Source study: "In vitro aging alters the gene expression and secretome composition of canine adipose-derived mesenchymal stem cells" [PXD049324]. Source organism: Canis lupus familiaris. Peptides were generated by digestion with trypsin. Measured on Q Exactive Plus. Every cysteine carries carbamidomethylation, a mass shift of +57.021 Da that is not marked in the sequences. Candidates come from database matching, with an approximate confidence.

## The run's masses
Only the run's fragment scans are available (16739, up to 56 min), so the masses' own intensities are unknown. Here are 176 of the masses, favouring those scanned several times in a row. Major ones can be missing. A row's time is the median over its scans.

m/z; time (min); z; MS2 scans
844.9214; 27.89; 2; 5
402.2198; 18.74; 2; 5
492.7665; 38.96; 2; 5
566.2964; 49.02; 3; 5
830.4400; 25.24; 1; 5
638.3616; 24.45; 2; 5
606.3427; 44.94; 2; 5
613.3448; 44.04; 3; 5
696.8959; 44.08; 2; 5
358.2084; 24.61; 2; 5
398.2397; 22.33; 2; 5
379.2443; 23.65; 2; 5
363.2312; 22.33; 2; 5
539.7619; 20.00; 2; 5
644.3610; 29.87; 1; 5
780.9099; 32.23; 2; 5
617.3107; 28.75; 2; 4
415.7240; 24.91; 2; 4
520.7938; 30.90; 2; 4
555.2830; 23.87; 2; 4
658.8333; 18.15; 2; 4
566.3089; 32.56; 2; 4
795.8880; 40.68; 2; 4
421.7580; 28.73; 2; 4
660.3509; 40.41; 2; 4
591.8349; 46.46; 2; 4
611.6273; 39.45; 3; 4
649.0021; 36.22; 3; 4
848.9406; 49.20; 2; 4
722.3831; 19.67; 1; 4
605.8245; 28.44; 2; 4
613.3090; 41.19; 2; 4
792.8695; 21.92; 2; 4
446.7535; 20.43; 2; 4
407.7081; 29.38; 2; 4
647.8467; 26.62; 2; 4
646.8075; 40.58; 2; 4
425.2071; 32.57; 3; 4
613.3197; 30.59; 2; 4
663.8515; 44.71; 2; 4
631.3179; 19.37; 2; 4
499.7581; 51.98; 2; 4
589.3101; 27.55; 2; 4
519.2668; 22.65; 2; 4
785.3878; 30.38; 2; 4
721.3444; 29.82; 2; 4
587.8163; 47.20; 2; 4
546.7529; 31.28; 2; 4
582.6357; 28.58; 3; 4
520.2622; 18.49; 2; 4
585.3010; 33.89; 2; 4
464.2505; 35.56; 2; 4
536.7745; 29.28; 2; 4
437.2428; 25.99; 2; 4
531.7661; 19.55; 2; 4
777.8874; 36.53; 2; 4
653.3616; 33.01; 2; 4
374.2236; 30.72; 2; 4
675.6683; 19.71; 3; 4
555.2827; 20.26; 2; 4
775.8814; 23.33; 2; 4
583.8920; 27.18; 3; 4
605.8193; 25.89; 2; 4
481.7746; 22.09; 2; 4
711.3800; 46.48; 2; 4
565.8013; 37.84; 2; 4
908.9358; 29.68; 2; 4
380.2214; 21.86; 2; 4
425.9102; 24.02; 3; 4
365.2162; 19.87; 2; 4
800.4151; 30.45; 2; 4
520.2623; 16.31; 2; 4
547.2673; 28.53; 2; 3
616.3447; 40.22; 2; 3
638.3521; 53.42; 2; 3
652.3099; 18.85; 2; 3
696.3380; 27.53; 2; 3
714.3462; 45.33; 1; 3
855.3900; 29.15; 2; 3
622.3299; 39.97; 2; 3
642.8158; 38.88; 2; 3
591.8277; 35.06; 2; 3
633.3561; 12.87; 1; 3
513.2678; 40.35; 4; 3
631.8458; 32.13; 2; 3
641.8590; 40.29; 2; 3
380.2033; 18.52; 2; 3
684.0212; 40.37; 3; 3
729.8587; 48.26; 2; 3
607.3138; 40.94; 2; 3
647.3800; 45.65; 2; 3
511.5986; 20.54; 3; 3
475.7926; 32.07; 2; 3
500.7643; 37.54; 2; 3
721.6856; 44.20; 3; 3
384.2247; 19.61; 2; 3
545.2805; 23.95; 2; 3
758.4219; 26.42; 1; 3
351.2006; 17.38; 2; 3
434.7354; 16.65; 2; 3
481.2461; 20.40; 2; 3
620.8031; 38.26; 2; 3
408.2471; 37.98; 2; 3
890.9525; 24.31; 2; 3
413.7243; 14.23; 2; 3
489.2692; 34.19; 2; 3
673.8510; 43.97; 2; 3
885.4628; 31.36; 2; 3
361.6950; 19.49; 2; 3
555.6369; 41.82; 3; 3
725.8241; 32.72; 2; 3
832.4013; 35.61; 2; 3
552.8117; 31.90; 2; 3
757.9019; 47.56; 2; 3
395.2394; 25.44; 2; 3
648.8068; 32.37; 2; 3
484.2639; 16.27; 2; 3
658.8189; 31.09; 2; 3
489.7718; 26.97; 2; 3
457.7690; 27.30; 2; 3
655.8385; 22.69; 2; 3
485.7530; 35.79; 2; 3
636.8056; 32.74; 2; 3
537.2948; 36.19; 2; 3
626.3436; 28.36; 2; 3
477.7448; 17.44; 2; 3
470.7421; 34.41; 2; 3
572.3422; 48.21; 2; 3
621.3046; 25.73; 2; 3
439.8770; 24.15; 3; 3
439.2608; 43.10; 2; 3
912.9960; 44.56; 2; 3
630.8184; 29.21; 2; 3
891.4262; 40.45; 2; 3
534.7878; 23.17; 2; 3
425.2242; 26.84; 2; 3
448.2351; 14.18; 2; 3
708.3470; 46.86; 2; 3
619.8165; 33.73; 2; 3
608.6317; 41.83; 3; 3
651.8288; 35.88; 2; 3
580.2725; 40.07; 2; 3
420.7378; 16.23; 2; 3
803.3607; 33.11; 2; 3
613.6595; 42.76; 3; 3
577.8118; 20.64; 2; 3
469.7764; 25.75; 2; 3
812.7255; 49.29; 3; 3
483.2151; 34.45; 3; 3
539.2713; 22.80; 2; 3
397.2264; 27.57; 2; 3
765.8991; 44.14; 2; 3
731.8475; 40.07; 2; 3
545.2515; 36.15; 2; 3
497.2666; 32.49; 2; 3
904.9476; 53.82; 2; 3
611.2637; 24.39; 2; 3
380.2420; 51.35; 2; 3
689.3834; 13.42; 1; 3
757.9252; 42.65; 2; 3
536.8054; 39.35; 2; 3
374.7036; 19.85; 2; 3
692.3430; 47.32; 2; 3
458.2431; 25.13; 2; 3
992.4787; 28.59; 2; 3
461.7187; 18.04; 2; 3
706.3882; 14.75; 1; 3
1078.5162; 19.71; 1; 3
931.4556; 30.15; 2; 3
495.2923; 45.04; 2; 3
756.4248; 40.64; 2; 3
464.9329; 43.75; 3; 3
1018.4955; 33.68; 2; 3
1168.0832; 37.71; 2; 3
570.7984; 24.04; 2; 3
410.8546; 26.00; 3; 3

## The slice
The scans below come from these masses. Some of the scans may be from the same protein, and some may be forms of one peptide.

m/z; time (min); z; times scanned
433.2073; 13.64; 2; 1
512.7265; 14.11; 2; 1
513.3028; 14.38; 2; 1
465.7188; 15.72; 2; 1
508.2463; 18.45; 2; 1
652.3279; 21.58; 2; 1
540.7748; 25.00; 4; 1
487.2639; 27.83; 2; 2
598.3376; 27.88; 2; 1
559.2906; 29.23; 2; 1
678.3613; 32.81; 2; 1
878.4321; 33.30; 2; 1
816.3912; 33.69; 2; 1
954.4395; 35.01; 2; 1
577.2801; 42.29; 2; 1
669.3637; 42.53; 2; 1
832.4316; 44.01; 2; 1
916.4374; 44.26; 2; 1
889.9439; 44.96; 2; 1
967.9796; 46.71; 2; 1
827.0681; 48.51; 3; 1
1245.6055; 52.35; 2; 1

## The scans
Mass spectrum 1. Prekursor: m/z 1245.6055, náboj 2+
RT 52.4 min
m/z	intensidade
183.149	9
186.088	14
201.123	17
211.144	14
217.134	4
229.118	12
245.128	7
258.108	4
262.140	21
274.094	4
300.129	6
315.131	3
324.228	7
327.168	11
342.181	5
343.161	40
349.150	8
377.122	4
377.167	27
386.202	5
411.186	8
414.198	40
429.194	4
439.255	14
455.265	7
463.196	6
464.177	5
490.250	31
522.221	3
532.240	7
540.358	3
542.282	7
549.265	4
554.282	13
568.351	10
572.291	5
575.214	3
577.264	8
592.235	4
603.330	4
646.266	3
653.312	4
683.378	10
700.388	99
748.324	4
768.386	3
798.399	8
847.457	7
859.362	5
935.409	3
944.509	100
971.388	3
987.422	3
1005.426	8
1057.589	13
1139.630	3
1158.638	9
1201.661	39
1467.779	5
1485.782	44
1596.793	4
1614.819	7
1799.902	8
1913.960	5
Leading candidate: DINAYNGQEPTETLPFPIIDDK
Confidence: very strong
Next best: none
From: Peroxiredoxin-6 (PRDX6, A0A8C0SEH4)
Fragment matches:
| m/z | ion |
|---|---|
| 262.140 | y2 |
| 377.167 | y3 |
| 490.250 | y4 |
| 603.330 | y5 |
| 700.388 | y6 |
| 847.457 | y7 |
| 944.509 | y8 |
| 1057.589 | y9 |
| 1158.638 | y10 |
| 1485.782 | y13 |
| 1614.819 | y14 |
| 1799.902 | y16 |
| 1913.960 | y17 |
| 229.118 | b2 |
| 343.161 | b3 |
| 414.198 | b4 |
| 577.264 | b5 |
| 748.324 | b7 |
| 1005.426 | b9 |
| 1467.779 | y13-H2O |
| 859.362 | b8-NH3 |
| 987.422 | b9-H2O |
| 201.123 | a2 |
| 386.202 | a4 |
| 549.265 | a5 |
| 183.149 | internal-LP-CO |
| 186.088 | internal-NA |
| 211.144 | internal-LP |
| 217.134 | internal-PF-CO |
| 245.128 | internal-PF |
| 258.108 | internal-QE |
| 300.129 | internal-NGQ |
| 315.131 | internal-GQE |
| 324.228 | internal-PII |
| 342.181 | internal-PFP |
| 349.150 | internal-NAY |
| 439.255 | internal-PIID |
| 455.265 | internal-LPFP |
| 463.196 | internal-NAYN |
| 542.282 | internal-PTETL |
| 554.282 | internal-PIIDD |
| 568.351 | internal-PFPII |
| 683.378 | internal-PFPIID |

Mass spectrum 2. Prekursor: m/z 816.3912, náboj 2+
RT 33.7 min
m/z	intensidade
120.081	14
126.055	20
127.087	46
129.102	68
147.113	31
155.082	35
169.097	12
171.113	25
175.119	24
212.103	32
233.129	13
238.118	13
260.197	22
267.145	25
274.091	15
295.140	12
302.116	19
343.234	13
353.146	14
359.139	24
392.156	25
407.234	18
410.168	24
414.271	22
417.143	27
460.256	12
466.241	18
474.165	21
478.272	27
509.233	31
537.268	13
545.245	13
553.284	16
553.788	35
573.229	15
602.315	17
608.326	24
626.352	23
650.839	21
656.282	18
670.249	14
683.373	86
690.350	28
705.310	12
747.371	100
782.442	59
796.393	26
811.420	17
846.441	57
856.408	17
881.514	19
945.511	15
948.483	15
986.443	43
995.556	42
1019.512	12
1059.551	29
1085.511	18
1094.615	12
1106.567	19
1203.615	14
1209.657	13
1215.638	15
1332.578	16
Leading candidate: GPGM[Oxidation]DVNVVGPDAM[Oxidation]LK
Confidence: very strong
Next best: none
From: AHNAK nucleoprotein (AHNAK, A0A8C0MJ24)
Fragment matches:
| m/z | ion |
|---|---|
| 147.113 | y1 |
| 260.197 | y2 |
| 407.234 | y3 |
| 478.272 | y4 |
| 690.350 | y6 |
| 747.371 | y7 |
| 846.441 | y8 |
| 945.511 | y9 |
| 1059.551 | y10 |
| 155.082 | b2 |
| 212.103 | b3 |
| 359.139 | b4 |
| 474.165 | b5 |
| 573.229 | b6 |
| 129.102 | y1-H2O |
| 343.234 | y3-CH4SO |
| 414.271 | y4-CH4SO |
| 460.256 | y4-H2O |
| 626.352 | y6-CH4SO |
| 683.373 | y7-CH4SO |
| 782.442 | y8-CH4SO |
| 881.514 | y9-CH4SO |
| 995.556 | y10-CH4SO |
| 1094.615 | y11-CH4SO |
| 295.140 | b4-CH4SO |
| 410.168 | b5-CH4SO |
| 509.233 | b6-CH4SO |
| 670.249 | b7-NH3 |
| 127.087 | a2 |
| 302.116 | internal-PGM[Oxidation] |
| 417.143 | internal-PGM[Oxidation]D |

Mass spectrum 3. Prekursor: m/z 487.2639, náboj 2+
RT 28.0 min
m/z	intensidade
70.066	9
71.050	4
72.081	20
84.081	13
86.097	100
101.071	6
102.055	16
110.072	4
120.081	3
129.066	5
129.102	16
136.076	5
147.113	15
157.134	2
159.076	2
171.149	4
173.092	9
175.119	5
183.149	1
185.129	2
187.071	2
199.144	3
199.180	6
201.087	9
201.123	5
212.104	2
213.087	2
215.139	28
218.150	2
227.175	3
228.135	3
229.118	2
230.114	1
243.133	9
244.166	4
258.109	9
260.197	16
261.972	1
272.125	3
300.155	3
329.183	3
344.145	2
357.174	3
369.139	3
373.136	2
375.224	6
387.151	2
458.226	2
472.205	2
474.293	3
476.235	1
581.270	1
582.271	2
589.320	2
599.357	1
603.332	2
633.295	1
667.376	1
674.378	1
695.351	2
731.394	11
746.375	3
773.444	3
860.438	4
Leading candidate: LEGAEVDLK
Confidence: very strong
Next best: none
From: AHNAK nucleoprotein (AHNAK, A0A8C0MJ24)
Fragment matches:
| m/z | ion |
|---|---|
| 147.113 | y1 |
| 260.197 | y2 |
| 375.224 | y3 |
| 474.293 | y4 |
| 603.332 | y5 |
| 674.378 | y6 |
| 731.394 | y7 |
| 860.438 | y8 |
| 243.133 | b2 |
| 300.155 | b3 |
| 129.102 | y1-H2O |
| 215.139 | a2 |
| 101.071 | internal-GA-CO |
| 129.066 | internal-GA |
| 159.076 | internal-EG-CO |
| 187.071 | internal-EG |
| 201.123 | internal-EV-CO |
| 229.118 | internal-EV |
| 258.109 | internal-EGA |
| 344.145 | internal-EVD |
| 357.174 | internal-GAEV |
| 387.151 | internal-EGAE |
| 72.081 | imm(V) |
| 84.081 | imm(K-NH3) |
| 86.097 | imm(L/I) |
| 102.055 | imm(E) |
Likely interfering peptide: AEALLEEAK [z=2] - b2 201.087, y2 218.150, b3 272.125, y4 476.235, y5 589.320, y7 773.444

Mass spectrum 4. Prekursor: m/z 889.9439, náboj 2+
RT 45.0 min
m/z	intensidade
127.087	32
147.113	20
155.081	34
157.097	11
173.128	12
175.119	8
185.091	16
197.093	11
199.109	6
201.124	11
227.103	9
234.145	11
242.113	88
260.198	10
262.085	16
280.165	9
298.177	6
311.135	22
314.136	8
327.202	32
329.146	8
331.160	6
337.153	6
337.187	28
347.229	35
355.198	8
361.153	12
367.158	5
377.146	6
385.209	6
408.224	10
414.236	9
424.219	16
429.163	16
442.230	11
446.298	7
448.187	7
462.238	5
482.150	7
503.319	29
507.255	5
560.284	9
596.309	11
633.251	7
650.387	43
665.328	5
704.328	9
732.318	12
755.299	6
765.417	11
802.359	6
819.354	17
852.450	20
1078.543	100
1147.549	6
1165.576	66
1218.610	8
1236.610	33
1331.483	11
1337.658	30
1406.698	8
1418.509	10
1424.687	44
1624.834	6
Leading candidate: GPSLSTASPESDFGVSLK
Confidence: very strong
Next best: none
From: AHNAK nucleoprotein (AHNAK, A0A8C0MJ24)
Fragment matches:
| m/z | ion |
|---|---|
| 147.113 | y1 |
| 260.198 | y2 |
| 347.229 | y3 |
| 446.298 | y4 |
| 503.319 | y5 |
| 650.387 | y6 |
| 765.417 | y7 |
| 852.450 | y8 |
| 1078.543 | y10 |
| 1165.576 | y11 |
| 1236.610 | y12 |
| 1337.658 | y13 |
| 1424.687 | y14 |
| 155.081 | b2 |
| 242.113 | b3 |
| 355.198 | b4 |
| 442.230 | b5 |
| 1218.610 | y12-H2O |
| 704.328 | y14-NH3++ |
| 337.187 | b4-H2O |
| 424.219 | b5-H2O |
| 596.309 | b7-H2O |
| 127.087 | a2 |
| 327.202 | a4 |
| 414.236 | a5 |
| 157.097 | internal-GV |
| 173.128 | internal-SL-CO |
| 185.091 | internal-PS |
| 199.109 | internal-PE-CO |
| 201.124 | internal-SL |
| 227.103 | internal-PE |
| 280.165 | internal-PSL-H2O |
| 298.177 | internal-PSL |
| 314.136 | internal-SPE |
| 385.209 | internal-PSLS |
| 429.163 | internal-PESD |
| 633.251 | internal-PESDFG |

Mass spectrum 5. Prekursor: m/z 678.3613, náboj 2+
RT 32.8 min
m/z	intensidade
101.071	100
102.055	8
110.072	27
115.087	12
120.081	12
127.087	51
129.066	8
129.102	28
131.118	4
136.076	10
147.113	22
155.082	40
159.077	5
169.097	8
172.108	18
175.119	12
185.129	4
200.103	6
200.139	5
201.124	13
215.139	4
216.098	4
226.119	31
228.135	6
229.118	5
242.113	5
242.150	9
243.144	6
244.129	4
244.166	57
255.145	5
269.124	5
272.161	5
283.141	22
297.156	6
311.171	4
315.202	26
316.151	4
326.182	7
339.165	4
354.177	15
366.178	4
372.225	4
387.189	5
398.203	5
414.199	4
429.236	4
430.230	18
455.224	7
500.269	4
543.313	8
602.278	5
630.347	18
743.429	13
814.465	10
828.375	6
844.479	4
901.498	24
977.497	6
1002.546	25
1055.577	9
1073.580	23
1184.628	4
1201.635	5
Leading candidate: GPQATSALSLDAPK
Confidence: very strong
Next best: none
From: AHNAK nucleoprotein (AHNAK, A0A8C0MJ24)
Fragment matches:
| m/z | ion |
|---|---|
| 147.113 | y1 |
| 244.166 | y2 |
| 315.202 | y3 |
| 430.230 | y4 |
| 543.313 | y5 |
| 630.347 | y6 |
| 743.429 | y7 |
| 814.465 | y8 |
| 901.498 | y9 |
| 1002.546 | y10 |
| 1073.580 | y11 |
| 1201.635 | y12 |
| 155.082 | b2 |
| 283.141 | b3 |
| 354.177 | b4 |
| 455.224 | b5 |
| 129.102 | y1-H2O |
| 1055.577 | y11-H2O |
| 127.087 | a2 |
| 255.145 | a3 |
| 326.182 | a4 |
| 159.077 | internal-SA |
| 169.097 | internal-AP |
| 172.108 | internal-QA-CO |
| 185.129 | internal-AL |
| 200.103 | internal-QA |
| 201.124 | internal-LS |
| 226.119 | internal-PQ |
| 229.118 | internal-LD |
| 272.161 | internal-SAL |
| 297.156 | internal-PQA |
| 316.151 | internal-SLD |
| 387.189 | internal-SLDA |
| 398.203 | internal-PQAT |
| 429.236 | internal-LSLD |
| 101.071 | imm(Q) |

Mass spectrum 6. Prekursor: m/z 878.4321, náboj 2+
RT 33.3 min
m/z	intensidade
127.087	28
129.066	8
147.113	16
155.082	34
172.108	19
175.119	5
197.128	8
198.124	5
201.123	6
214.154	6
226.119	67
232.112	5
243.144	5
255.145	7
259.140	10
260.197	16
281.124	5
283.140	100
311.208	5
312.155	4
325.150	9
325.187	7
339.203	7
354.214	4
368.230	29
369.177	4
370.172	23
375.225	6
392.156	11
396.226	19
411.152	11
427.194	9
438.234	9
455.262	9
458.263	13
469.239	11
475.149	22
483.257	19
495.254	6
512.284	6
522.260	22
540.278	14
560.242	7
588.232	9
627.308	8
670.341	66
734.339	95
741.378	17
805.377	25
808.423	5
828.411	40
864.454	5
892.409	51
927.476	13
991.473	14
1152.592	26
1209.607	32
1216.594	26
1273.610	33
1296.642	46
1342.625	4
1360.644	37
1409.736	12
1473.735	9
Leading candidate: GPQISGPQVSAPDM[Oxidation]DLK
Confidence: very strong
Next best: none
From: AHNAK nucleoprotein (AHNAK, A0A8C0MJ24)
Fragment matches:
| m/z | ion |
|---|---|
| 147.113 | y1 |
| 260.197 | y2 |
| 375.225 | y3 |
| 522.260 | y4 |
| 734.339 | y6 |
| 805.377 | y7 |
| 892.409 | y8 |
| 991.473 | y9 |
| 1216.594 | y11 |
| 1273.610 | y12 |
| 1360.644 | y13 |
| 1473.735 | y14 |
| 155.082 | b2 |
| 283.140 | b3 |
| 396.226 | b4 |
| 483.257 | b5 |
| 540.278 | b6 |
| 864.454 | b9 |
| 458.263 | y4-CH4SO |
| 670.341 | y6-CH4SO |
| 741.378 | y7-CH4SO |
| 828.411 | y8-CH4SO |
| 927.476 | y9-CH4SO |
| 1152.592 | y11-CH4SO |
| 1209.607 | y12-CH4SO |
| 1296.642 | y13-CH4SO |
| 1342.625 | y13-H2O |
| 1409.736 | y14-CH4SO |
| 127.087 | a2 |
| 255.145 | a3 |
| 368.230 | a4 |
| 455.262 | a5 |
| 512.284 | a6 |
| 198.124 | internal-PQ-CO |
| 201.123 | internal-IS |
| 226.119 | internal-PQ |
| 325.187 | internal-PQV |
| 339.203 | internal-PQI |
| 370.172 | internal-SGPQ |
| 475.149 | internal-PDM[Oxidation]D |
| 588.232 | internal-PDM[Oxidation]DL |

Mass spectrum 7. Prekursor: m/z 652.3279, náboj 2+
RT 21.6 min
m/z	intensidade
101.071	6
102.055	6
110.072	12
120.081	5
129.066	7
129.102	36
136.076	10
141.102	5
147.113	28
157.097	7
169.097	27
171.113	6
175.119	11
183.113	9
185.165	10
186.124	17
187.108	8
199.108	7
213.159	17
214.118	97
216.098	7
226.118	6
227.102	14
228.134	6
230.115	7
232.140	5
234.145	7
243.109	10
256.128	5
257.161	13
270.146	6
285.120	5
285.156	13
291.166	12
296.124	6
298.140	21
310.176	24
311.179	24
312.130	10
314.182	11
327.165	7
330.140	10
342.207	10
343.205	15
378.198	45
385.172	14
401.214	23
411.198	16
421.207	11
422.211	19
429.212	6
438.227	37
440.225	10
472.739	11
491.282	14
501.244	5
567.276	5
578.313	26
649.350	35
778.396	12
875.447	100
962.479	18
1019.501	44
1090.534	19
Leading candidate: GGVAGSPEASISGSK
Confidence: very strong
Next best: none
From: AHNAK nucleoprotein (AHNAK, A0A8C0MJ24)
Fragment matches:
| m/z | ion |
|---|---|
| 147.113 | y1 |
| 234.145 | y2 |
| 291.166 | y3 |
| 378.198 | y4 |
| 491.282 | y5 |
| 578.313 | y6 |
| 649.350 | y7 |
| 778.396 | y8 |
| 875.447 | y9 |
| 438.227 | y9++ |
| 962.479 | y10 |
| 1019.501 | y11 |
| 1090.534 | y12 |
| 214.118 | b3 |
| 285.156 | b4 |
| 429.212 | b6 |
| 129.102 | y1-H2O |
| 472.739 | y10-H2O++ |
| 501.244 | y11-H2O++ |
| 411.198 | b6-H2O |
| 186.124 | a3 |
| 257.161 | a4 |
| 401.214 | a6 |
| 101.071 | internal-AG-CO |
| 129.066 | internal-AG |
| 157.097 | internal-GV |
| 171.113 | internal-VA |
| 199.108 | internal-PE-CO |
| 216.098 | internal-AGS |
| 227.102 | internal-PE |
| 228.134 | internal-GVA |
| 298.140 | internal-PEA |
| 385.172 | internal-SPEA |
| 102.055 | imm(E) |

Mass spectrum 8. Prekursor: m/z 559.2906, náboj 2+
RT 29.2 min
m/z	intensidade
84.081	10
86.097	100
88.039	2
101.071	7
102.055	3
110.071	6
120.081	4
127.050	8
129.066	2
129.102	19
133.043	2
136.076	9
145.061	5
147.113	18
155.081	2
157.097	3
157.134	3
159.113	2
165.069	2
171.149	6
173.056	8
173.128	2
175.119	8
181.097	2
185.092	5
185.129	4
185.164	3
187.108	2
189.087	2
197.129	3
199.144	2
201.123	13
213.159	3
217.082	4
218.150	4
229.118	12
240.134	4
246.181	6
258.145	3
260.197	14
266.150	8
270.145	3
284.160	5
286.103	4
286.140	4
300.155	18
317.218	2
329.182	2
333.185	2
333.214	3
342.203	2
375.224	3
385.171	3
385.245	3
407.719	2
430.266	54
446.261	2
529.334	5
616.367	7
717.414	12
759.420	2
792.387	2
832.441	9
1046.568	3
Leading candidate: GDLDTSVPSVK
Confidence: very strong
Next best: none
From: AHNAK nucleoprotein (AHNAK, A0A8C0MJ24)
Fragment matches:
| m/z | ion |
|---|---|
| 147.113 | y1 |
| 246.181 | y2 |
| 333.214 | y3 |
| 430.266 | y4 |
| 529.334 | y5 |
| 616.367 | y6 |
| 717.414 | y7 |
| 832.441 | y8 |
| 173.056 | b2 |
| 286.140 | b3 |
| 129.102 | y1-H2O |
| 407.719 | y8-H2O++ |
| 145.061 | a2 |
| 258.145 | a3 |
| 157.097 | internal-PS-CO |
| 159.113 | internal-SV-CO |
| 185.092 | internal-PS |
| 187.108 | internal-SV |
| 189.087 | internal-TS |
| 197.129 | internal-VP |
| 201.123 | internal-DL-CO |
| 217.082 | internal-DT |
| 229.118 | internal-DL |
| 266.150 | internal-SVP-H2O |
| 284.160 | internal-SVP |
| 84.081 | imm(K-NH3) |
| 86.097 | imm(L/I) |
| 88.039 | imm(D) |

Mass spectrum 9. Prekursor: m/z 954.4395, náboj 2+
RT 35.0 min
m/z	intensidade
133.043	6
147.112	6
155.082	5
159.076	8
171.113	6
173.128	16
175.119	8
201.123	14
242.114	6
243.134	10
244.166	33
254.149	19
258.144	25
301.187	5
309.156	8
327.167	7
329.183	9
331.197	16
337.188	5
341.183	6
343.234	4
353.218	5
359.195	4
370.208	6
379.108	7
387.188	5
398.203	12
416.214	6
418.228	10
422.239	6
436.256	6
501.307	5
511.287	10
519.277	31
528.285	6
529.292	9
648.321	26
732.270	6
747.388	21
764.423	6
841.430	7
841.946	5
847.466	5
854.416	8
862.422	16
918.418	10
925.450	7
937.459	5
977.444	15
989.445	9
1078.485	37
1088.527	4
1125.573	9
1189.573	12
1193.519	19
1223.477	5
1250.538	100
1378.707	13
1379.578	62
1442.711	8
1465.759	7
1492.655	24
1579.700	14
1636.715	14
Leading candidate: ASLGSLEGDTDDVETSSPK
Confidence: very strong
Next best: none
From: AHNAK nucleoprotein (AHNAK, A0A8C0MJ24)
Fragment matches:
| m/z | ion |
|---|---|
| 147.112 | y1 |
| 244.166 | y2 |
| 331.197 | y3 |
| 418.228 | y4 |
| 519.277 | y5 |
| 648.321 | y6 |
| 747.388 | y7 |
| 862.422 | y8 |
| 977.444 | y9 |
| 1078.485 | y10 |
| 1193.519 | y11 |
| 1250.538 | y12 |
| 1379.578 | y13 |
| 1492.655 | y14 |
| 1579.700 | y15 |
| 1636.715 | y16 |
| 159.076 | b2 |
| 329.183 | b4 |
| 416.214 | b5 |
| 529.292 | b6 |
| 254.149 | b3-H2O |
| 398.203 | b5-H2O |
| 511.287 | b6-H2O |
| 301.187 | a4 |
| 501.307 | a6 |
| 171.113 | internal-LG |
| 173.128 | internal-SL-CO |
| 201.123 | internal-SL |
| 243.134 | internal-LE |
| 258.144 | internal-SLG |
| 387.188 | internal-GSLE |

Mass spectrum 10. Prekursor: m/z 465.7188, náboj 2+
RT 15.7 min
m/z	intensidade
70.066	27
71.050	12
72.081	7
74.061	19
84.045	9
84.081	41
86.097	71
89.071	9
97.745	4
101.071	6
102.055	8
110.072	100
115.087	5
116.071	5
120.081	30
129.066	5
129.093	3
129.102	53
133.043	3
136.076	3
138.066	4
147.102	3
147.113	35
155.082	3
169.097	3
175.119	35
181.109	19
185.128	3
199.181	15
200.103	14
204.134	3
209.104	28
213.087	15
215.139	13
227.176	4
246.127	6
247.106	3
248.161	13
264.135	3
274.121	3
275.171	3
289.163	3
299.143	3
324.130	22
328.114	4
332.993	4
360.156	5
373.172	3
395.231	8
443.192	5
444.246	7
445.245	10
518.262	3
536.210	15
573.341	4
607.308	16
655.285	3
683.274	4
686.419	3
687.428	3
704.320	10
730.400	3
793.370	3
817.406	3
Leading candidate: HADPN[Deamidated]FTK
Confidence: very strong
Next best: none
From: Inter-alpha-trypsin inhibitor heavy chain 2 (ITIH2, A0A8C0LRI0)
Fragment matches:
| m/z | ion |
|---|---|
| 147.113 | y1 |
| 248.161 | y2 |
| 395.231 | y3 |
| 607.308 | y5 |
| 793.370 | y7 |
| 209.104 | b2 |
| 324.130 | b3 |
| 536.210 | b5 |
| 683.274 | b6 |
| 129.102 | y1-H2O |
| 704.320 | y6-H2O |
| 181.109 | a2 |
| 655.285 | a6 |
| 213.087 | internal-DP |
| 328.114 | internal-DPN[Deamidated] |
| 360.156 | internal-PN[Deamidated]F |
| 70.066 | imm(P) |
| 74.061 | imm(T) |
| 84.081 | imm(K-NH3) |
| 110.072 | imm(H) |
| 120.081 | imm(F) |

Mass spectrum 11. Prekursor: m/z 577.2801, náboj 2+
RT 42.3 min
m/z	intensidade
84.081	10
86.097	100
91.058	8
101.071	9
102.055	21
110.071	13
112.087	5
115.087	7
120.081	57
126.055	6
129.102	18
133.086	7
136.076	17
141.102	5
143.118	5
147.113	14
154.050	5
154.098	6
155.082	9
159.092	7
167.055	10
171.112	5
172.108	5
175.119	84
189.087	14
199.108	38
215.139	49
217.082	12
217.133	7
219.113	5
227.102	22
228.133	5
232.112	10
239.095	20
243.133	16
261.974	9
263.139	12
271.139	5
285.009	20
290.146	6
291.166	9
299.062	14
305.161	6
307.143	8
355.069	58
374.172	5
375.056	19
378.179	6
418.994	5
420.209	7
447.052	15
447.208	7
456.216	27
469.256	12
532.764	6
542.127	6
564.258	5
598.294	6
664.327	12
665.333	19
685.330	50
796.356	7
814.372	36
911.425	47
Leading candidate: LEPESEFFR
Confidence: very strong
Next best: none
From: Angiopoietin like 1 (ANGPTL1, A0A8C0QBS2)
Fragment matches:
| m/z | ion |
|---|---|
| 175.119 | y1 |
| 469.256 | y3 |
| 598.294 | y4 |
| 685.330 | y5 |
| 814.372 | y6 |
| 911.425 | y7 |
| 456.216 | y7++ |
| 243.133 | b2 |
| 305.161 | y2-NH3 |
| 796.356 | y6-H2O |
| 447.208 | y7-H2O++ |
| 215.139 | a2 |
| 189.087 | internal-ES-CO |
| 199.108 | internal-EP-CO |
| 217.082 | internal-ES |
| 227.102 | internal-EP |
| 86.097 | imm(L/I) |
| 102.055 | imm(E) |
| 112.087 | imm(R-NH3) |
| 120.081 | imm(F) |

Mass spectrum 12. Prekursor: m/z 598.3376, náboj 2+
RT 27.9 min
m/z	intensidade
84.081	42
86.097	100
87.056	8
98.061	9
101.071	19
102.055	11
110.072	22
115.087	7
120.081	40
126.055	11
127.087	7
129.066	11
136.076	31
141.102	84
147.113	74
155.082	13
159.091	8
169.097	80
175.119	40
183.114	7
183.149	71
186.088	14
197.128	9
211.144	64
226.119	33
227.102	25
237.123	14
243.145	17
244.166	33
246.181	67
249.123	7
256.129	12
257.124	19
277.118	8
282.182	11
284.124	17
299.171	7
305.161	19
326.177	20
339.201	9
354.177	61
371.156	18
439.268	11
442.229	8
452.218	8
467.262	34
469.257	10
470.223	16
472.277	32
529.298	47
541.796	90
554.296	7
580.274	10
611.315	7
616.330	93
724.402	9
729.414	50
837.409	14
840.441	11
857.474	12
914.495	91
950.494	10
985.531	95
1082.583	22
Leading candidate: LPAGQISGPEVK
Confidence: very strong
Next best: none
From: AHNAK nucleoprotein (AHNAK, A0A8C0MJ24)
Fragment matches:
| m/z | ion |
|---|---|
| 147.113 | y1 |
| 246.181 | y2 |
| 472.277 | y4 |
| 529.298 | y5 |
| 616.330 | y6 |
| 729.414 | y7 |
| 857.474 | y8 |
| 914.495 | y9 |
| 985.531 | y10 |
| 1082.583 | y11 |
| 541.796 | y11++ |
| 211.144 | b2 |
| 282.182 | b3 |
| 339.201 | b4 |
| 467.262 | b5 |
| 724.402 | b8 |
| 950.494 | b10 |
| 840.441 | y8-NH3 |
| 183.149 | a2 |
| 439.268 | a5 |
| 127.087 | internal-GP-CO |
| 129.066 | internal-AG |
| 141.102 | internal-PA-CO |
| 155.082 | internal-GP |
| 169.097 | internal-PA |
| 186.088 | internal-GQ |
| 226.119 | internal-PAG |
| 227.102 | internal-PE |
| 257.124 | internal-AGQ |
| 284.124 | internal-GPE |
| 299.171 | internal-GQI |
| 354.177 | internal-PAGQ |
| 371.156 | internal-SGPE |
| 554.296 | internal-PAGQIS |
| 84.081 | imm(K-NH3) |
| 86.097 | imm(L/I) |
| 101.071 | imm(Q) |
| 102.055 | imm(E) |

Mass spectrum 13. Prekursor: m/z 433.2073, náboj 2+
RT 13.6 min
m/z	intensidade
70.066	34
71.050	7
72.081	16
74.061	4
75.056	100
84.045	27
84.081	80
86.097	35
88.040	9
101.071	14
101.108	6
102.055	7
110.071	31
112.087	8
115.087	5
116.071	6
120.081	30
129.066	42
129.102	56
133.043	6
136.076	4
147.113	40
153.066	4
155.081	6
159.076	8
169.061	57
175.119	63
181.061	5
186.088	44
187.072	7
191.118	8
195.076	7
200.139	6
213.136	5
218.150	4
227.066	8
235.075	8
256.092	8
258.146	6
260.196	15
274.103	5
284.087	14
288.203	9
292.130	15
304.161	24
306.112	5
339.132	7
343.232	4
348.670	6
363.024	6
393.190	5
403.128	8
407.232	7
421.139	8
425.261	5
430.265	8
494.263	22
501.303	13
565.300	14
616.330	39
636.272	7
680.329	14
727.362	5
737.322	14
Leading candidate: GQDASM[Oxidation]IK
Confidence: very strong
Next best: none
From: Angiopoietin like 1 (ANGPTL1, A0A8C0QBS2)
Fragment matches:
| m/z | ion |
|---|---|
| 147.113 | y1 |
| 260.196 | y2 |
| 407.232 | y3 |
| 494.263 | y4 |
| 565.300 | y5 |
| 680.329 | y6 |
| 186.088 | b2 |
| 129.102 | y1-H2O |
| 343.232 | y3-CH4SO |
| 430.265 | y4-CH4SO |
| 501.303 | y5-CH4SO |
| 616.330 | y6-CH4SO |
| 169.061 | b2-NH3 |
| 284.087 | b3-NH3 |
| 256.092 | internal-DAS-H2O |
| 274.103 | internal-DAS |
| 306.112 | internal-ASM[Oxidation] |
| 421.139 | internal-DASM[Oxidation] |
| 84.045 | imm(Q-NH3) |
| 84.081 | imm(K-NH3) |
| 86.097 | imm(L/I) |
| 88.040 | imm(D) |
| 101.071 | imm(Q) |
| 101.108 | imm(K) |

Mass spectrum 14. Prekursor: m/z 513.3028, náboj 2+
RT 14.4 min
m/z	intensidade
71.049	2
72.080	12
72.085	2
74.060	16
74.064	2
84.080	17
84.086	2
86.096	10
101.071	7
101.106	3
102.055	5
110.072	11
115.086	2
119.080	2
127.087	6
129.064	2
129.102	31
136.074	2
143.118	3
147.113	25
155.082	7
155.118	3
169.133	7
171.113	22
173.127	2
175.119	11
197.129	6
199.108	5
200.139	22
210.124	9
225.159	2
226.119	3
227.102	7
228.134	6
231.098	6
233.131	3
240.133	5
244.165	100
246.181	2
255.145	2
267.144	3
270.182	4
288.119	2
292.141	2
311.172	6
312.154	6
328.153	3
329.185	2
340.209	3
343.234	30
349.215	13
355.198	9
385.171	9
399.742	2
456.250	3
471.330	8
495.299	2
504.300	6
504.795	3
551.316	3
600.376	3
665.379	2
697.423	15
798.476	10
Leading candidate: QVTPEKPVK
Confidence: very strong
Next best: none
From: Activated RNA polymerase II transcriptional coactivator p15 (SUB1, A0A8C0SFX9)
Fragment matches:
| m/z | ion |
|---|---|
| 147.113 | y1 |
| 246.181 | y2 |
| 343.234 | y3 |
| 471.330 | y4 |
| 600.376 | y5 |
| 697.423 | y6 |
| 349.215 | y6++ |
| 798.476 | y7 |
| 399.742 | y7++ |
| 228.134 | b2 |
| 329.185 | b3 |
| 129.102 | y1-H2O |
| 340.209 | y6-H2O++ |
| 210.124 | b2-H2O |
| 311.172 | b3-H2O |
| 312.154 | b3-NH3 |
| 101.071 | a1 |
| 200.139 | a2 |
| 504.300 | precursor-H2O++ |
| 504.795 | precursor-NH3++ |
| 328.153 | internal-TPE |
| 355.198 | internal-PEK |
| 551.316 | internal-PEKPV |
| 72.080 | imm(V) |
| 74.060 | imm(T) |
| 84.080 | imm(K-NH3) |
| 101.106 | imm(K) |
| 102.055 | imm(E) |

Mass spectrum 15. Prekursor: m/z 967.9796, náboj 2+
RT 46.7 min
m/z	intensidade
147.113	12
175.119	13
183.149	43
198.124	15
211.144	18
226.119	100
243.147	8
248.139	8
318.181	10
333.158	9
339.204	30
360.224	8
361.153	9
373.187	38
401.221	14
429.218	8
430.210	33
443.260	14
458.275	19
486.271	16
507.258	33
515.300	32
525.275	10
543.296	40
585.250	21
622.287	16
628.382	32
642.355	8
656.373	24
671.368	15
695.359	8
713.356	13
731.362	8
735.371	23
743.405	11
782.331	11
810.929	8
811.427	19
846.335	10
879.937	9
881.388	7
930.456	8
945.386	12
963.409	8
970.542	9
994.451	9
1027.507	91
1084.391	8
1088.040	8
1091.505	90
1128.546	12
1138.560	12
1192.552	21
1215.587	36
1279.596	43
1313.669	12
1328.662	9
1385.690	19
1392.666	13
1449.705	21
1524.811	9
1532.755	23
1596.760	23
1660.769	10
Leading candidate: LPQFGISTPGSDLDM[Oxidation]NVK
Confidence: very strong
Next best: none
From: AHNAK nucleoprotein (AHNAK, A0A8C0MJ24)
Fragment matches:
| m/z | ion |
|---|---|
| 147.113 | y1 |
| 360.224 | y3 |
| 507.258 | y4 |
| 622.287 | y5 |
| 735.371 | y6 |
| 994.451 | y9 |
| 1091.505 | y10 |
| 1192.552 | y11 |
| 1279.596 | y12 |
| 1392.666 | y13 |
| 1449.705 | y14 |
| 1596.760 | y15 |
| 211.144 | b2 |
| 339.204 | b3 |
| 486.271 | b4 |
| 543.296 | b5 |
| 656.373 | b6 |
| 743.405 | b7 |
| 1313.669 | b13 |
| 443.260 | y4-CH4SO |
| 671.368 | y6-CH4SO |
| 930.456 | y9-CH4SO |
| 1027.507 | y10-CH4SO |
| 1128.546 | y11-CH4SO |
| 1215.587 | y12-CH4SO |
| 1328.662 | y13-CH4SO |
| 1385.690 | y14-CH4SO |
| 1532.755 | y15-CH4SO |
| 183.149 | a2 |
| 458.275 | a4 |
| 515.300 | a5 |
| 628.382 | a6 |
| 198.124 | internal-PQ-CO |
| 226.119 | internal-PQ |
| 318.181 | internal-FGI |
| 333.158 | internal-QFG |
| 361.153 | internal-M[Oxidation]NV |
| 373.187 | internal-PQF |
| 430.210 | internal-PQFG |
| 585.250 | internal-PGSDLD |

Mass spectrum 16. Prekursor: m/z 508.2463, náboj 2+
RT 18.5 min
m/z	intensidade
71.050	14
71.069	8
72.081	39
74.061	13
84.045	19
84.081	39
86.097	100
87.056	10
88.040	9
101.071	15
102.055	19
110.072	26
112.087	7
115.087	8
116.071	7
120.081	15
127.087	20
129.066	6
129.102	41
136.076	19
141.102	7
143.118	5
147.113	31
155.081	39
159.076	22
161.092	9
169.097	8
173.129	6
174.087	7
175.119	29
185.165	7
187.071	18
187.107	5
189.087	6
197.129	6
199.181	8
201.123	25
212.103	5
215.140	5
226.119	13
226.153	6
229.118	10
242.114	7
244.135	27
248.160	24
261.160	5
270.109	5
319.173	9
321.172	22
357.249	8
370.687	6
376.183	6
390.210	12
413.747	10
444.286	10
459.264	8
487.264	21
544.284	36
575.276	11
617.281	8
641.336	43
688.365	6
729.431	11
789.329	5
Leading candidate: unknown

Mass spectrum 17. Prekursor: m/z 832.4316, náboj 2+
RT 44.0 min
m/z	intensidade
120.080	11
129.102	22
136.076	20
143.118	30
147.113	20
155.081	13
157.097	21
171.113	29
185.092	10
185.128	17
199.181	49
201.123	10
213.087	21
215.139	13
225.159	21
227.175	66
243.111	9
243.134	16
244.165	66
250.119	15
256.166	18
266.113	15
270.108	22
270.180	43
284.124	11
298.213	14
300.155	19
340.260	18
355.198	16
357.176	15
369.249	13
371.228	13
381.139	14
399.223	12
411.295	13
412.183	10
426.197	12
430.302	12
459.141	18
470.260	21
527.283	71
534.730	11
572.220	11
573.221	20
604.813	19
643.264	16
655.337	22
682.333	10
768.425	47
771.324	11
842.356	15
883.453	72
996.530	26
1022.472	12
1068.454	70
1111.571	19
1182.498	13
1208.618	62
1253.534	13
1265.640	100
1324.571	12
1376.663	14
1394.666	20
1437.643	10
Leading candidate: VGLEGPDIDLQGPEPK
Confidence: very strong
Next best: none
From: AHNAK nucleoprotein (AHNAK, A0A8C0MJ24)
Fragment matches:
| m/z | ion |
|---|---|
| 147.113 | y1 |
| 244.165 | y2 |
| 470.260 | y4 |
| 527.283 | y5 |
| 655.337 | y6 |
| 768.425 | y7 |
| 883.453 | y8 |
| 996.530 | y9 |
| 1111.571 | y10 |
| 1208.618 | y11 |
| 604.813 | y11++ |
| 1265.640 | y12 |
| 1394.666 | y13 |
| 157.097 | b2 |
| 270.180 | b3 |
| 399.223 | b4 |
| 355.198 | y3-H2O |
| 1376.663 | y13-H2O |
| 129.102 | a2 |
| 371.228 | a4 |
| 143.118 | internal-GL-CO |
| 155.081 | internal-GP |
| 171.113 | internal-GL |
| 185.092 | internal-PD-CO |
| 213.087 | internal-PD |
| 215.139 | internal-LE-CO |
| 243.134 | internal-LE |
| 266.113 | internal-EGP-H2O |
| 270.108 | internal-GPD |
| 284.124 | internal-EGP |
| 300.155 | internal-GLE |
| 357.176 | internal-DLQ |
| 412.183 | internal-QGPE |

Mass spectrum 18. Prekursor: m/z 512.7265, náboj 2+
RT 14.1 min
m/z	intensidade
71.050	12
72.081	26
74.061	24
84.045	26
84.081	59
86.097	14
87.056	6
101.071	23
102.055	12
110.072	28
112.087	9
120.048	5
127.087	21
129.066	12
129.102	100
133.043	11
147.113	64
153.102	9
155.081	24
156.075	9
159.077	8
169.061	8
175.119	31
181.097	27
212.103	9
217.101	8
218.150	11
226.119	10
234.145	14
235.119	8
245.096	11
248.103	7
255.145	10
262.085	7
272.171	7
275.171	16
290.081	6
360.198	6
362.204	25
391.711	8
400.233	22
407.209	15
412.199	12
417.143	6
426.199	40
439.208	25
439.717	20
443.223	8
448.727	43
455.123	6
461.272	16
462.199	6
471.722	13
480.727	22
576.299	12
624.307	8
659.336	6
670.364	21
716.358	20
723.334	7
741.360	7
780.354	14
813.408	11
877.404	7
Leading candidate: M[Oxidation]PGM[Oxidation]DVSGAK
Confidence: very strong
Next best: none
From: AHNAK nucleoprotein (AHNAK, A0A8C0MJ24)
Fragment matches:
| m/z | ion |
|---|---|
| 147.113 | y1 |
| 218.150 | y2 |
| 275.171 | y3 |
| 362.204 | y4 |
| 461.272 | y5 |
| 576.299 | y6 |
| 723.334 | y7 |
| 780.354 | y8 |
| 877.404 | y9 |
| 439.208 | y9++ |
| 245.096 | b2 |
| 129.102 | y1-H2O |
| 659.336 | y7-CH4SO |
| 716.358 | y8-CH4SO |
| 813.408 | y9-CH4SO |
| 407.209 | y9-CH4SO++ |
| 181.097 | b2-CH4SO |
| 120.048 | a1 |
| 217.101 | a2 |
| 480.727 | precursor-CH4SO++ |
| 417.143 | internal-PGM[Oxidation]D |
| 72.081 | imm(V) |
| 84.081 | imm(K-NH3) |

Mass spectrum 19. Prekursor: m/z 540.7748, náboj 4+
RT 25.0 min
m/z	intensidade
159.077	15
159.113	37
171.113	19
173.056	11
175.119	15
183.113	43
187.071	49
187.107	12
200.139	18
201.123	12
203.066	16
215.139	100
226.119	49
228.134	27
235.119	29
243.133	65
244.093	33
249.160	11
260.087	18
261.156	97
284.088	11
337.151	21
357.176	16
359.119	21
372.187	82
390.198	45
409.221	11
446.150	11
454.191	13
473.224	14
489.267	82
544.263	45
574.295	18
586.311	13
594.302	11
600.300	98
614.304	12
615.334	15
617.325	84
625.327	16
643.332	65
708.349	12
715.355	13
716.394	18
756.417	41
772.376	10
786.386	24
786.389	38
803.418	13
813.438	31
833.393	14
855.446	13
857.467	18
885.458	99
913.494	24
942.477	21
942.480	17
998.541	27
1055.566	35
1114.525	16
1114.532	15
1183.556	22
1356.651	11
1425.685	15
Leading candidate: no confident match

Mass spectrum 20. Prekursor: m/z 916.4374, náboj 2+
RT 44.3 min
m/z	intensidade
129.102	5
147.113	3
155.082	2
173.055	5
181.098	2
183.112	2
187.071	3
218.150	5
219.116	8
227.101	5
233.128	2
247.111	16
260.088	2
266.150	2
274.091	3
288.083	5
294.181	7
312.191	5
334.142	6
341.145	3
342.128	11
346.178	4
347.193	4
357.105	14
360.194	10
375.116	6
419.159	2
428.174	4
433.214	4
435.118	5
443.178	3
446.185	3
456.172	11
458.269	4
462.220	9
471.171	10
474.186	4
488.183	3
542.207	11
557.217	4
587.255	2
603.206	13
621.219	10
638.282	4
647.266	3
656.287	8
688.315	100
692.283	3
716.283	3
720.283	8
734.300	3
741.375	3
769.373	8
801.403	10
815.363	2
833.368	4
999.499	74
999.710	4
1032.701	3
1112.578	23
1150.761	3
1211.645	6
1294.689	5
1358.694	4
Leading candidate: DGDSVM[Oxidation]VLPTIPEDEAK
Confidence: very strong
Next best: none
From: Peroxiredoxin-6 (PRDX6, A0A8C0SEH4)
Fragment matches:
| m/z | ion |
|---|---|
| 147.113 | y1 |
| 218.150 | y2 |
| 347.193 | y3 |
| 462.220 | y4 |
| 688.315 | y6 |
| 801.403 | y7 |
| 999.499 | y9 |
| 1112.578 | y10 |
| 1211.645 | y11 |
| 1358.694 | y12 |
| 173.055 | b2 |
| 288.083 | b3 |
| 375.116 | b4 |
| 474.186 | b5 |
| 621.219 | b6 |
| 720.283 | b7 |
| 833.368 | b8 |
| 129.102 | y1-H2O |
| 1294.689 | y12-CH4SO |
| 357.105 | b4-H2O |
| 456.172 | b5-H2O |
| 557.217 | b6-CH4SO |
| 603.206 | b6-H2O |
| 656.287 | b7-CH4SO |
| 769.373 | b8-CH4SO |
| 815.363 | b8-H2O |
| 260.088 | a3 |
| 446.185 | a5 |
| 219.116 | internal-VM[Oxidation]-CO |
| 227.101 | internal-PE |
| 247.111 | internal-VM[Oxidation] |
| 294.181 | internal-LPT-H2O |
| 312.191 | internal-LPT |
| 334.142 | internal-SVM[Oxidation] |
| 342.128 | internal-PED |
| 346.178 | internal-VM[Oxidation]V |
| 360.194 | internal-M[Oxidation]VL |
| 433.214 | internal-SVM[Oxidation]V |
| 471.171 | internal-PEDE |
| 542.207 | internal-PEDEA |

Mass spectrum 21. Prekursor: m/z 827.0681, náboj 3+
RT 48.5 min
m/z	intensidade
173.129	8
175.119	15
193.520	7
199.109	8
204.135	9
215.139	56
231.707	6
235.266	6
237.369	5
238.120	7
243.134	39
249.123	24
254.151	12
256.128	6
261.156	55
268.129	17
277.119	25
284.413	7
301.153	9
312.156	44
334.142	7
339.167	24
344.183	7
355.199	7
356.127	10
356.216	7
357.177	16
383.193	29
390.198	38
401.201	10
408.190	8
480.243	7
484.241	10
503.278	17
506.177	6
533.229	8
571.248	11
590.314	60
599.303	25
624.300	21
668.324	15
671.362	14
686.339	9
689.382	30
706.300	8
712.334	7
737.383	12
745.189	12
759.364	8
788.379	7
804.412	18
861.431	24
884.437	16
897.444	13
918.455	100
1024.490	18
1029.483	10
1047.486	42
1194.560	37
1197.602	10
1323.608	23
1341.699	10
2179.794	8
Leading candidate: ELSAPSTPTGTLEFEGGDVSLEGGK via the M+1 peak
Confidence: very strong
Next best: none
From: AHNAK nucleoprotein (AHNAK, A0A8C0MJ24)
Fragment matches:
| m/z | ion |
|---|---|
| 204.135 | y2 |
| 261.156 | y3 |
| 390.198 | y4 |
| 503.278 | y5 |
| 590.314 | y6 |
| 689.382 | y7 |
| 804.412 | y8 |
| 861.431 | y9 |
| 918.455 | y10 |
| 1047.486 | y11 |
| 1194.560 | y12 |
| 1323.608 | y13 |
| 243.134 | b2 |
| 401.201 | b4 |
| 686.339 | b7 |
| 884.437 | b9 |
| 1029.483 | y11-H2O |
| 312.156 | b3-H2O |
| 383.193 | b4-H2O |
| 480.243 | b5-H2O |
| 668.324 | b7-H2O |
| 1024.490 | b11-H2O |
| 215.139 | a2 |
| 199.109 | internal-TP |
| 238.120 | internal-SAP-H2O |
| 249.123 | internal-EF-CO |
| 256.128 | internal-SAP |
| 277.119 | internal-EF |
| 334.142 | internal-FEG |
| 344.183 | internal-TLE |
| 357.177 | internal-APST |
| 484.241 | internal-PSTPT |
| 599.303 | internal-PTGTLE |

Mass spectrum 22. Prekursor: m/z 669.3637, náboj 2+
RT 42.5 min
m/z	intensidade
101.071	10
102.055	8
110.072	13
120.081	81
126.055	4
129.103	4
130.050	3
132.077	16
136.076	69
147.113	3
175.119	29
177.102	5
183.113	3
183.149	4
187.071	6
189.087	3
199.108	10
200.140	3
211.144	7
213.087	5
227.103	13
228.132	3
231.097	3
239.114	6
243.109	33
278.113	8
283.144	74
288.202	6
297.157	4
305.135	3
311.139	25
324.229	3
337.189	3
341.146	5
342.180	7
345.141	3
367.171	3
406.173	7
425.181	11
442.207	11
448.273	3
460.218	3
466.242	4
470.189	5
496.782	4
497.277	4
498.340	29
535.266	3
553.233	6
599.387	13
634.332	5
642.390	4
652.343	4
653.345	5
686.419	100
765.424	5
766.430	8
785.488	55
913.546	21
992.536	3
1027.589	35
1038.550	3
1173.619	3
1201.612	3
Leading candidate: FYNQVSTPLLR
Confidence: very strong
Next best: none
From: Inter-alpha-trypsin inhibitor heavy chain 2 (ITIH2, A0A8C0LRI0)
Fragment matches:
| m/z | ion |
|---|---|
| 175.119 | y1 |
| 288.202 | y2 |
| 498.340 | y4 |
| 599.387 | y5 |
| 686.419 | y6 |
| 785.488 | y7 |
| 913.546 | y8 |
| 1027.589 | y9 |
| 311.139 | b2 |
| 425.181 | b3 |
| 448.273 | y8-H2O++ |
| 1173.619 | y10-NH3 |
| 283.144 | a2 |
| 183.149 | internal-PL-CO |
| 189.087 | internal-ST |
| 199.108 | internal-TP |
| 211.144 | internal-PL |
| 243.109 | internal-NQ |
| 278.113 | internal-YN |
| 324.229 | internal-PLL |
| 342.180 | internal-NQV |
| 406.173 | internal-YNQ |
| 101.071 | imm(Q) |
| 120.081 | imm(F) |
| 136.076 | imm(Y) |

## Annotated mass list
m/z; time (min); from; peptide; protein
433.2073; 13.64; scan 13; GQDASM[Oxidation]IK; ANGPTL1
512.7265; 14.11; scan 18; M[Oxidation]PGM[Oxidation]DVSGAK; AHNAK
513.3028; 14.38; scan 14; QVTPEKPVK; SUB1
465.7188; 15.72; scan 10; HADPN[Deamidated]FTK; ITIH2
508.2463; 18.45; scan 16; unknown; -
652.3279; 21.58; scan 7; GGVAGSPEASISGSK; AHNAK
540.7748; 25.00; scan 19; unknown; -
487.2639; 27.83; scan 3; LEGAEVDLK; AHNAK
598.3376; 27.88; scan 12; LPAGQISGPEVK; AHNAK
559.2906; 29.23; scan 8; GDLDTSVPSVK; AHNAK
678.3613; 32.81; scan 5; GPQATSALSLDAPK; AHNAK
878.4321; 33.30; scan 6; GPQISGPQVSAPDM[Oxidation]DLK; AHNAK
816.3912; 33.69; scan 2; GPGM[Oxidation]DVNVVGPDAM[Oxidation]LK; AHNAK
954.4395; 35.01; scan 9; ASLGSLEGDTDDVETSSPK; AHNAK
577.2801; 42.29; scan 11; LEPESEFFR; ANGPTL1
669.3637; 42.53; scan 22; FYNQVSTPLLR; ITIH2
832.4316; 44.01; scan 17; VGLEGPDIDLQGPEPK; AHNAK
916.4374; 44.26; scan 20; DGDSVM[Oxidation]VLPTIPEDEAK; PRDX6
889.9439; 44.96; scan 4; GPSLSTASPESDFGVSLK; AHNAK
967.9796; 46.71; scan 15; LPQFGISTPGSDLDM[Oxidation]NVK; AHNAK
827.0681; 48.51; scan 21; ELSAPSTPTGTLEFEGGDVSLEGGK via the M+1 peak; AHNAK
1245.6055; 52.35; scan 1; DINAYNGQEPTETLPFPIIDDK; PRDX6

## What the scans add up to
- Scans 1 and 20: 2 peptides of Peroxiredoxin-6 (PRDX6, A0A8C0SEH4). These scans cover residues 85-106 and 183-199 of its 239 residues.
- Scans 2, 3, 4, 5, 6, 7, 8, 9, 12, 15, 17, 18 and 21: 13 peptides of AHNAK nucleoprotein (AHNAK, A0A8C0MJ24). These scans cover residues 5180-5188, 5302-5317, 5390-5399, 5460-5475, 5559-5569, 5654-5671, 5695-5711, 5769-5780, 5801-5818, 5848-5861, 5976-5990, 5998-6016 and 6039-6063 of its 6134 residues.
- Scans 10 and 22: 2 peptides of Inter-alpha-trypsin inhibitor heavy chain 2 (ITIH2, A0A8C0LRI0). These scans cover residues 489-499 and 574-581 of its 946 residues.
- Scans 11 and 13: 2 peptides of Angiopoietin like 1 (ANGPTL1, A0A8C0QBS2). These scans cover residues 81-88 and 399-407 of its 502 residues.